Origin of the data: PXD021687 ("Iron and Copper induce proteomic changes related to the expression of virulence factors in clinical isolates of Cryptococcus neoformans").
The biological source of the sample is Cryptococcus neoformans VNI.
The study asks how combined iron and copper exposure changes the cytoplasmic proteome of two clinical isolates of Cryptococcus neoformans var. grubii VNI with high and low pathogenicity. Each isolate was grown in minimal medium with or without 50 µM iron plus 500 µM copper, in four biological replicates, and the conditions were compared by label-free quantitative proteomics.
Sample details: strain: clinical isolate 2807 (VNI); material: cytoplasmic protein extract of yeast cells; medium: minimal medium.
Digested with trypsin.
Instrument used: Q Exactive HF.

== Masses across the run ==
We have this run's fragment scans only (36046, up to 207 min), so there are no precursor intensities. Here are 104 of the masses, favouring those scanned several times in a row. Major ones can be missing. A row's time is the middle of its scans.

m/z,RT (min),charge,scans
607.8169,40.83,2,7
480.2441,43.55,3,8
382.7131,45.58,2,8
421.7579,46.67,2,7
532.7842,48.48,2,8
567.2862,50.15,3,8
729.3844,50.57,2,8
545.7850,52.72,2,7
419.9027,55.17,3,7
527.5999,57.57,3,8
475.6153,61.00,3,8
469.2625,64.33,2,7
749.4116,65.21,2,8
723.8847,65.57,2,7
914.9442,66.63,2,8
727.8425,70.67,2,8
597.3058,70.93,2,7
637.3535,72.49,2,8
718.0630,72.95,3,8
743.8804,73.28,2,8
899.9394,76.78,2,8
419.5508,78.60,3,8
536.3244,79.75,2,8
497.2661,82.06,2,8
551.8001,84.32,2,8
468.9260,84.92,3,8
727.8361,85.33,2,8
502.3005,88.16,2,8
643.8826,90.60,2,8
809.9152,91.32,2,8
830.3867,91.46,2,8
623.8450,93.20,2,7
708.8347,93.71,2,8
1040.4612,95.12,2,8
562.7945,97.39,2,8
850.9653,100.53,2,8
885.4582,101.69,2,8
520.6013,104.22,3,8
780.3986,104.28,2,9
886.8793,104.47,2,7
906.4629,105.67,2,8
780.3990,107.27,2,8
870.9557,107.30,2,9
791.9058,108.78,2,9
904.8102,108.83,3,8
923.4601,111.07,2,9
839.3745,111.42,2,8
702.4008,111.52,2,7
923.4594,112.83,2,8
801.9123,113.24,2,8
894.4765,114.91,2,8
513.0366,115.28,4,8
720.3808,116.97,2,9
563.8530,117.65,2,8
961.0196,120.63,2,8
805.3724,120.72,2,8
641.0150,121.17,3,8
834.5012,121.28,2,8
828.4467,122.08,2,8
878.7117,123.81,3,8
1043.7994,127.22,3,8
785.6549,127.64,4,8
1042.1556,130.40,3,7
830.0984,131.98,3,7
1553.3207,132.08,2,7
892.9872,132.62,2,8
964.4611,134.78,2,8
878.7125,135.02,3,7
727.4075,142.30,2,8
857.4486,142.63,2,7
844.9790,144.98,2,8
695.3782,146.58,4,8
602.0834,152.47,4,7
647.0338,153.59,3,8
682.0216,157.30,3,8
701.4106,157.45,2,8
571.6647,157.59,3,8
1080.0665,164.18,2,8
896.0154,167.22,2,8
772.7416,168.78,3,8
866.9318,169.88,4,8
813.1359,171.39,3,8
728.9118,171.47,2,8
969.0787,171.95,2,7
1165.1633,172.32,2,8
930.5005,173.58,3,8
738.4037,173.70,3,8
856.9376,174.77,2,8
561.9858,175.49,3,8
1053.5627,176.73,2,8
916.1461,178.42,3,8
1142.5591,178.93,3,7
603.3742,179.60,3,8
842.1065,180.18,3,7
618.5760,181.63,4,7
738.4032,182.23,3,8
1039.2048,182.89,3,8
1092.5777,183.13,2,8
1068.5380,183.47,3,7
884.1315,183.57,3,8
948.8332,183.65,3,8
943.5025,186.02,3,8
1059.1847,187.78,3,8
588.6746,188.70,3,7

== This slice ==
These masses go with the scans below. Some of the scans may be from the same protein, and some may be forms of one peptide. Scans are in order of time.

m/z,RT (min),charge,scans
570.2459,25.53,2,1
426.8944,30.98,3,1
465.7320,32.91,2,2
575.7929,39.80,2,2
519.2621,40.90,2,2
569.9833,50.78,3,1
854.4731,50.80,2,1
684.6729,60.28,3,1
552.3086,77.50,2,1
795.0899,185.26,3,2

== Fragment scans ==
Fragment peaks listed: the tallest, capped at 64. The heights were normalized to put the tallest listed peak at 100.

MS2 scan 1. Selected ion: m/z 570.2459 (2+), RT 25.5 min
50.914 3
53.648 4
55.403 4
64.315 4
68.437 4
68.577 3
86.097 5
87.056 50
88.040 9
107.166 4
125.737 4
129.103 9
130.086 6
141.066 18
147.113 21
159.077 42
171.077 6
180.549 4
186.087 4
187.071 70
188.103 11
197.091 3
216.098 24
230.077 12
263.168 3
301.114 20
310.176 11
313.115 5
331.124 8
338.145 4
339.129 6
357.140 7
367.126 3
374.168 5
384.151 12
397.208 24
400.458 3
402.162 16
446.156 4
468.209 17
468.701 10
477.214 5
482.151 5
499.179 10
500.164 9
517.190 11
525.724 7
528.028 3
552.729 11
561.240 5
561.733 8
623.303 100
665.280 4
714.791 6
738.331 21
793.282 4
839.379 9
Best hit: ADNTDPESYK (99%)
From: NmrA-like domain-containing protein (CNAG_03974, J9VLM3)
Peak labels: y1 147.113 | y2 310.176 | y3 397.208 | y5 623.303 | y6 738.331 | y7 839.379 | y8^2 477.214 | b2 187.071 | b3 301.114 | b4 402.162 | b5 517.190 | y1-18 129.103 | y1-17 130.086 | y8-18^2 468.209 | y8-17^2 468.701 | y9-18^2 525.724 | b4-18 384.151 | b5-18 499.179 | b5-17 500.164 | a2 159.077 | a4 374.168 | precursor-18^2 561.240 | precursor-17^2 561.733 | NT-28 internal 188.103 | NT internal 216.098 | DN internal 230.077 | DNT-18 internal 313.115 | DNT internal 331.124 | Imm-N 87.056 | Imm-D 88.040

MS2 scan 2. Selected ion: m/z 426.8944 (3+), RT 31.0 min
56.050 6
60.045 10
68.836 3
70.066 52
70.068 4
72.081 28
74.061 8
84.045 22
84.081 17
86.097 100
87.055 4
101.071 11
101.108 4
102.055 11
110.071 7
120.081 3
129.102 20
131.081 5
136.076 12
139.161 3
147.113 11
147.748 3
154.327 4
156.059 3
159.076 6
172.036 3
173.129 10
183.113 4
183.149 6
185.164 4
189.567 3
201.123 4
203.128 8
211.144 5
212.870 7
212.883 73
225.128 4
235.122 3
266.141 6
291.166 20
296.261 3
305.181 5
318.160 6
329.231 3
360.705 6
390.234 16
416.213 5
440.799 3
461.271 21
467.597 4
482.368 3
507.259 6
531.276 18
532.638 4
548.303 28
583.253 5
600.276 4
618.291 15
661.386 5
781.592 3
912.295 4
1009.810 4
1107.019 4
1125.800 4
Best hit: KMTEQLSAVSGK (99%)
From: NmrA-like domain-containing protein (CNAG_03974, J9VLM3)
Peak labels: y1 147.113 | y1^2 74.061 | y3 291.166 | y4 390.234 | y5 461.271 | y6 548.303 | y7 661.386 | b5 618.291 | y1-18 129.102 | y6-17 531.276 | y6-17^2 266.141 | b5-18 600.276 | a1 101.108 | SA-28 internal 131.081 | SA internal 159.076 | LS-28 internal 173.129 | LS-18 internal 183.113 | LS internal 201.123 | Imm-S 60.045 | Imm-V 72.081 | Imm-E-18 84.045 | Imm-K-17 84.081 | Imm-L/I 86.097 | Imm-Q 101.071 | Imm-E 102.055

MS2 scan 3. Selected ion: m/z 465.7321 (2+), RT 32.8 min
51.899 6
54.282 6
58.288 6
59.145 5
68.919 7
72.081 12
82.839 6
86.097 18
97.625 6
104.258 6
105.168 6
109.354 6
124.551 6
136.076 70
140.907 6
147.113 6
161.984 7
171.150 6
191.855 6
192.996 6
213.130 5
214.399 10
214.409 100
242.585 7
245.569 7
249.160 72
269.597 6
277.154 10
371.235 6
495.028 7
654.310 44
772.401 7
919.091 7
Best hit: YLSEAGYK (80%); or something else (20%)
From: NmrA-like domain-containing protein (CNAG_03974, J9VLM3), if the peptide is right
Peak labels: y1 147.113 | y6 654.310 | b2 277.154 | a2 249.160 | Imm-L/I 86.097 | Imm-Y 136.076

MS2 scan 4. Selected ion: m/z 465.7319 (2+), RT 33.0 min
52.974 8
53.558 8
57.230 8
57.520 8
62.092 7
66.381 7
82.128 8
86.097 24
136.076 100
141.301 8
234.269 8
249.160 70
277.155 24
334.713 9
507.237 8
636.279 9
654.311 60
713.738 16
Best hit: YLSEAGYK (60%); or something else (40%)
From: NmrA-like domain-containing protein (CNAG_03974, J9VLM3), if the peptide is right
Peak labels: y6 654.311 | b2 277.155 | a2 249.160 | Imm-L/I 86.097 | Imm-Y 136.076

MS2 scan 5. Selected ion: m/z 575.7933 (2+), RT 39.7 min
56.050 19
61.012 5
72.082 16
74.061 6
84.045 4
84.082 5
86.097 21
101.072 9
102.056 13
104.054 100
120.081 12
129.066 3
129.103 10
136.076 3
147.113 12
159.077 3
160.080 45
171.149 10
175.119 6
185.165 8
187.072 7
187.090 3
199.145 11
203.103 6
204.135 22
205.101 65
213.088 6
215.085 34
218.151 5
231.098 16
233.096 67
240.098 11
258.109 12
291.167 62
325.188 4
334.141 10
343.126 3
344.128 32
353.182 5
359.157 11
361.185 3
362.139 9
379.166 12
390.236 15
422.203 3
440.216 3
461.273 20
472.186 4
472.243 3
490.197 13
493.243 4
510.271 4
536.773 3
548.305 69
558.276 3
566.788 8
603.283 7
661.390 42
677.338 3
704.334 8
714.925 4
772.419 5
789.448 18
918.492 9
Against scan 2, the neutral mass is about 128.09 Da lighter. Shared peaks include that scan's y1, y3, y4, y5, y6 and y7. Shifted by that mass: scan 2's b5 to 490.197 (b4 here).
Best hit: MTEQLSAVSGK (99%)
From: NmrA-like domain-containing protein (CNAG_03974, J9VLM3)
Peak labels: y1 147.113 | y2 204.135 | y3 291.167 | y4 390.236 | y5 461.273 | y6 548.305 | y7 661.390 | y8 789.448 | y9 918.492 | y10^2 510.271 | b2 233.096 | b3 362.139 | b4 490.197 | b5 603.283 | y1-18 129.103 | y8-17 772.419 | b2-18 215.085 | b3-18 344.128 | b4-18 472.186 | a2 205.101 | a3 334.141 | precursor-18^2 566.788 | SA internal 159.077 | TE-28 internal 203.103 | TE-18 internal 213.088 | TE internal 231.098 | EQ-18 internal 240.098 | EQ internal 258.109 | TEQ internal 359.157 | TEQL internal 472.243 | Imm-V 72.082 | Imm-T 74.061 | Imm-E-18 84.045 | Imm-K-17 84.082 | Imm-L/I 86.097 | Imm-Q 101.072 | Imm-E 102.056 | Imm-M 104.054

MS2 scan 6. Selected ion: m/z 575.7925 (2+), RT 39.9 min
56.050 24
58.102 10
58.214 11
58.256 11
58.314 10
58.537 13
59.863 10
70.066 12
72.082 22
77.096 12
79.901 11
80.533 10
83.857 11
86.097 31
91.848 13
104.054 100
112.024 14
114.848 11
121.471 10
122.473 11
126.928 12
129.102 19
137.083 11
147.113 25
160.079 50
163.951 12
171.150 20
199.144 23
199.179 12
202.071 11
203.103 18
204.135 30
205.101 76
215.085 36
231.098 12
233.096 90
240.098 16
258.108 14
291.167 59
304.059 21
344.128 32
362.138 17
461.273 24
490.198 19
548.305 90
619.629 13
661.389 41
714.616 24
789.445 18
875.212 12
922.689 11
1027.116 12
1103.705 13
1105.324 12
The same precursor as scan 5 and at about the same time. Recurring here: that scan's b4, y1, y2, y3, y5, y6, y7 and y8.
Best hit: MTEQLSAVSGK (99%)
From: NmrA-like domain-containing protein (CNAG_03974, J9VLM3)
Peak labels: y1 147.113 | y2 204.135 | y3 291.167 | y5 461.273 | y6 548.305 | y7 661.389 | y8 789.445 | b2 233.096 | b3 362.138 | b4 490.198 | y1-18 129.102 | b2-18 215.085 | b3-18 344.128 | a2 205.101 | TE-28 internal 203.103 | TE internal 231.098 | EQ-18 internal 240.098 | EQ internal 258.108 | Imm-V 72.082 | Imm-L/I 86.097 | Imm-M 104.054

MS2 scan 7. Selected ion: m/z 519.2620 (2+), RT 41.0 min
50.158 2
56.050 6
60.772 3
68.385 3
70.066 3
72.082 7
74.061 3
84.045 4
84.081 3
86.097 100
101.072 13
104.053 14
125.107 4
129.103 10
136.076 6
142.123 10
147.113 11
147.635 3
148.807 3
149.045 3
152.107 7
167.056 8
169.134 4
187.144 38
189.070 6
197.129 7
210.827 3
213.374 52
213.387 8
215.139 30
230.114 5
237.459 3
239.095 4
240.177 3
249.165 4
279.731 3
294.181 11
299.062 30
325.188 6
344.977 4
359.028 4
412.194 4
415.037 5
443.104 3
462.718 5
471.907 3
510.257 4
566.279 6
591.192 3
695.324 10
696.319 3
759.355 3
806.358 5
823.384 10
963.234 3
Best hit: LTQEE[Methyl]EFK (45%); or LTQEEE[Methyl]FK (45%)
The fragments leave the site open.
From: NmrA-like domain-containing protein (CNAG_03974, J9VLM3)
Peak labels for the leading candidate: y1 147.113 | y2 294.181 | y4 566.279 | y5 695.324 | y6 823.384 | y6^2 412.194 | y7^2 462.718 | b2 215.139 | y1-18 129.103 | y6-17 806.358 | b2-18 197.129 | b3-18 325.188 | a2 187.144 | precursor-18^2 510.257 | TQ internal 230.114 | Imm-T 74.061 | Imm-E-18 84.045 | Imm-K-17 84.081 | Imm-L/I 86.097 | Imm-Q 101.072

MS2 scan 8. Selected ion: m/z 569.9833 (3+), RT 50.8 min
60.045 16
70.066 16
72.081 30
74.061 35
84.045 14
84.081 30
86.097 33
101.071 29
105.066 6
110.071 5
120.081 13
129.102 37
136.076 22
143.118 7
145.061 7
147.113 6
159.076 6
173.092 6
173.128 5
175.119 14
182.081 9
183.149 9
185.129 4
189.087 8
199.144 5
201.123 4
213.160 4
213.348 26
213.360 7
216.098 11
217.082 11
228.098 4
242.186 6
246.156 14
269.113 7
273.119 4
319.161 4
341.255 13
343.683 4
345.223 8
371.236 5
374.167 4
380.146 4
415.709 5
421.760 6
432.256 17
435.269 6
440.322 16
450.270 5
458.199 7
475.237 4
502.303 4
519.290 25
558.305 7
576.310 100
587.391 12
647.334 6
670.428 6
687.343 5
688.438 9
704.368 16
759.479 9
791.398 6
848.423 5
Best hit: KIVVFTATGSQGSSVAR (99%)
From: NmrA-like domain-containing protein (CNAG_03974, J9VLM3)
Peak labels: y1 175.119 | y2 246.156 | y3 345.223 | y4 432.256 | y5 519.290 | y6 576.310 | y7 704.368 | y8 791.398 | y9 848.423 | y10^2 475.237 | b2 242.186 | b3 341.255 | b4 440.322 | b5 587.391 | b6 688.438 | b7 759.479 | y6-18 558.305 | y7-17 687.343 | y7-18^2 343.683 | y9-18^2 415.709 | b6-18 670.428 | b7-18^2 371.236 | b8-18^2 421.760 | b9-18^2 450.270 | GS internal 145.061 | TG internal 159.076 | TA internal 173.092 | VV internal 199.144 | IV internal 213.160 | SQ internal 216.098 | GSQ internal 273.119 | TGSQ internal 374.167 | Imm-S 60.045 | Imm-V 72.081 | Imm-T 74.061 | Imm-Q-17 84.045 | Imm-K-17 84.081 | Imm-L/I 86.097 | Imm-Q 101.071 | Imm-F 120.081

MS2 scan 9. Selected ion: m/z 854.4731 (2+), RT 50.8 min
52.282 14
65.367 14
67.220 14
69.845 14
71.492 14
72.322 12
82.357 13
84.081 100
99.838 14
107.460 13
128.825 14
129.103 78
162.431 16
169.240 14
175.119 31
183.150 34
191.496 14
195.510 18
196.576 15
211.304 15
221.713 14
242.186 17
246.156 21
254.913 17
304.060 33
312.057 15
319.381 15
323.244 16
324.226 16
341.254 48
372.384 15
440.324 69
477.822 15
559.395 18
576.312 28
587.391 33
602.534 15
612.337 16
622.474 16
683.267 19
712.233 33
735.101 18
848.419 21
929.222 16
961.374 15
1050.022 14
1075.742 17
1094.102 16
Same neutral mass as scan 8, in a different charge state and at about the same time. The peaks in common include that scan's b2, b3, b4, b5, y1, y2, y6 and y9.
Best hit: KIVVFTATGSQGSSVAR (99%)
From: NmrA-like domain-containing protein (CNAG_03974, J9VLM3)
Peak labels: y1 175.119 | y2 246.156 | y6 576.312 | y9 848.419 | b2 242.186 | b3 341.254 | b4 440.324 | b5 587.391 | b3-18 323.244 | b3-17 324.226 | a5 559.395 | Imm-K-17 84.081

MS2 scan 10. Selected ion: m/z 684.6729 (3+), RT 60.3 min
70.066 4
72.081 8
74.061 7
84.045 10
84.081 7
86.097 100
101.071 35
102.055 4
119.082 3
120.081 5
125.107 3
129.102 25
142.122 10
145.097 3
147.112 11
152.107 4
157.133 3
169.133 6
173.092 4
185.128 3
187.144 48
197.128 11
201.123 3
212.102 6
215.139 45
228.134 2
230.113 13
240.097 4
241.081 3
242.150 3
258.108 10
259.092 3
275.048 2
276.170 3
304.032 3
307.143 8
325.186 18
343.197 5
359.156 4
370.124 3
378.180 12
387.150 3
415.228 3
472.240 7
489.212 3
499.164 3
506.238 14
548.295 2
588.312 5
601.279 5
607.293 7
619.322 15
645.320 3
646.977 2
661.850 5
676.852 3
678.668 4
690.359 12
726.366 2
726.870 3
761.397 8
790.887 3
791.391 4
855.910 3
Best hit: LTQEEEFKQGTAALQAC[Carbamidomethyl]K (99%)
From: NmrA-like domain-containing protein (CNAG_03974, J9VLM3)
Peak labels: y1 147.112 | y1^2 74.061 | y2 307.143 | y3 378.180 | y4 506.238 | y5 619.322 | y6 690.359 | y7 761.397 | y11^2 588.312 | y12^2 661.850 | y13^2 726.366 | y14^2 790.887 | y17^3 646.977 | b2 215.139 | b3 343.197 | b4 472.240 | b5 601.279 | y1-18 129.102 | y4-17 489.212 | b2-18 197.128 | b3-18 325.186 | a2 187.144 | precursor-18^3 678.668 | TA-28 internal 145.097 | AL-28 internal 157.133 | TA internal 173.092 | AL internal 185.128 | TQ-18 internal 212.102 | TQ internal 230.113 | QE-18 internal 240.097 | EE-18 internal 241.081 | LQ internal 242.150 | QE internal 258.108 | EE internal 259.092 | FK internal 276.170 | TQE internal 359.156 | QEE internal 387.150 | KQGT internal 415.228 | Imm-E-18 84.045 | Imm-K-17 84.081 | Imm-L/I 86.097 | Imm-Q 101.071 | Imm-E 102.055 | Imm-F 120.081 | y13^2 isotope 726.870 | y14^2 isotope 791.391

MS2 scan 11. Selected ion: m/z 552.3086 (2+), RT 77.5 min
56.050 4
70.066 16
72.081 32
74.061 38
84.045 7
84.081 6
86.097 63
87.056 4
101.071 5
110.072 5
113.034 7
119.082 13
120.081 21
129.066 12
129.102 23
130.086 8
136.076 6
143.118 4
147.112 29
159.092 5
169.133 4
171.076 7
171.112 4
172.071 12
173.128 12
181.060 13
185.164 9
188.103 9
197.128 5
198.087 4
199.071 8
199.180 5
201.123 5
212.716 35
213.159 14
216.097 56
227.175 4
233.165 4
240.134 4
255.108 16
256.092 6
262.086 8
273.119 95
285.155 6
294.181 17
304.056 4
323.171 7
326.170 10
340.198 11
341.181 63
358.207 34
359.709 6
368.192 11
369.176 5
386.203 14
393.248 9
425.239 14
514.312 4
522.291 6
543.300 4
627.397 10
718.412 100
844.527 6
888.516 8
Best hit: TNGLPVEVFK (99%)
From: NmrA-like domain-containing protein (CNAG_03974, J9VLM3)
Peak labels: y1 147.112 | y2 294.181 | y3 393.248 | y4 522.291 | y6 718.412 | y6^2 359.709 | y8 888.516 | b2 216.097 | b3 273.119 | b4 386.203 | y1-18 129.102 | y1-17 130.086 | b2-18 198.087 | b2-17 199.071 | b3-18 255.108 | b3-17 256.092 | b4-18 368.192 | b4-17 369.176 | a1 74.061 | a2 188.103 | a4 358.207 | precursor-18^2 543.300 | GL-28 internal 143.118 | PV-28 internal 169.133 | GL internal 171.112 | NG internal 172.071 | PV internal 197.128 | NGL internal 285.155 | PVE internal 326.170 | PVEV internal 425.239 | Imm-P 70.066 | Imm-V 72.081 | Imm-E-18 84.045 | Imm-K-17 84.081 | Imm-L/I 86.097 | Imm-N 87.056 | Imm-F 120.081

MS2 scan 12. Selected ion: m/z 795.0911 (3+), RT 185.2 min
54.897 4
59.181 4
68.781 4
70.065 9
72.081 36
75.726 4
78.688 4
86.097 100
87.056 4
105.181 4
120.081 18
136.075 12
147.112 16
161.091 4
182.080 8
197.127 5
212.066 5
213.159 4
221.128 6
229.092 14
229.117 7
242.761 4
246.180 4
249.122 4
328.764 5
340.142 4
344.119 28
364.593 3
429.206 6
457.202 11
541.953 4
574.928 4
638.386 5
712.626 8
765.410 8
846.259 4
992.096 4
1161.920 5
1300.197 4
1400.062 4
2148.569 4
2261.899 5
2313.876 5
Best hit: NNDIPITNLVLTFYYENIVK (90%)
From: NmrA-like domain-containing protein (CNAG_03974, J9VLM3)
Peak labels: y1 147.112 | y2 246.180 | y6 765.410 | b2 229.092 | b3 344.119 | b4 457.202 | b2-17 212.066 | a1 87.056 | a4 429.206 | LV internal 213.159 | TF-28 internal 221.128 | DI internal 229.117 | TF internal 249.122 | PITNLV internal 638.386 | Imm-P 70.065 | Imm-V 72.081 | Imm-L/I 86.097 | Imm-F 120.081 | Imm-Y 136.075

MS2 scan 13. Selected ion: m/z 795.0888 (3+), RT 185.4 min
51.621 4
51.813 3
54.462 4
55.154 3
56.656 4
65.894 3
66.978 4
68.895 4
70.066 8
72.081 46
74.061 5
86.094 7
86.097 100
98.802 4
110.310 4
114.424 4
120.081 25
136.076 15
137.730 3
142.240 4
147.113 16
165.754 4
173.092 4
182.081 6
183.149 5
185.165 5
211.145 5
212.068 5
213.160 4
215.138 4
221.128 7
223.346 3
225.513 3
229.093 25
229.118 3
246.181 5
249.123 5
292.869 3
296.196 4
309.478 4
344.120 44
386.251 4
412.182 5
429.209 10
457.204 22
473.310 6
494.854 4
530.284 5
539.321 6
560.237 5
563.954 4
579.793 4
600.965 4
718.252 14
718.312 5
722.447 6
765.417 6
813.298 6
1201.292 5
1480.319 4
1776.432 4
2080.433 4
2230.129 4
The same precursor as scan 12 and at about the same time. The peaks in common include scan 12's b2, b3, b4, y1, y2 and y6.
Best hit: NNDIPITNLVLTFYYENIVK (90%)
From: NmrA-like domain-containing protein (CNAG_03974, J9VLM3)
Peak labels: y1 147.113 | y1^2 74.061 | y2 246.181 | y4 473.310 | y6 765.417 | b2 229.093 | b3 344.120 | b4 457.204 | y9-18^2 579.793 | b2-17 212.068 | a4 429.209 | IP-28 internal 183.149 | LV-28 internal 185.165 | IP internal 211.145 | LV internal 213.160 | IT internal 215.138 | TF-28 internal 221.128 | DI internal 229.118 | TF internal 249.123 | PITNL internal 539.321 | Imm-P 70.066 | Imm-V 72.081 | Imm-L/I 86.097 | Imm-F 120.081 | Imm-Y 136.076

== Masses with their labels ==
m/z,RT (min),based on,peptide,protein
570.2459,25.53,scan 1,ADNTDPESYK,NmrA-like domain-containing protein (J9VLM3)
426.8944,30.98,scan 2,KMTEQLSAVSGK,NmrA-like domain-containing protein (J9VLM3)
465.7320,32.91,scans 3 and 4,YLSEAGYK (uncertain),"NmrA-like domain-containing protein (J9VLM3), if the peptide is right"
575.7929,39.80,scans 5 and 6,MTEQLSAVSGK,NmrA-like domain-containing protein (J9VLM3)
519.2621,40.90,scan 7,LTQEE[Methyl]EFK (site uncertain),NmrA-like domain-containing protein (J9VLM3)
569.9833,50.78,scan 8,KIVVFTATGSQGSSVAR,NmrA-like domain-containing protein (J9VLM3)
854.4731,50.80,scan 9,KIVVFTATGSQGSSVAR,NmrA-like domain-containing protein (J9VLM3)
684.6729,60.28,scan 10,LTQEEEFKQGTAALQAC[Carbamidomethyl]K,NmrA-like domain-containing protein (J9VLM3)
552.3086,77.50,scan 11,TNGLPVEVFK,NmrA-like domain-containing protein (J9VLM3)
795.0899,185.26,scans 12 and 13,NNDIPITNLVLTFYYENIVK,NmrA-like domain-containing protein (J9VLM3)

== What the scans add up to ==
- Scans 1, 2, 5, 6, 7, 8, 9, 10, 11, 12 and 13: 8 peptides of NmrA-like domain-containing protein (CNAG_03974, J9VLM3). These scans cover residues 8-24, 58-67, 95-112, 145-164, 228-239 and 243-252 of its 309 residues. Scans 3 and 4 may belong here too.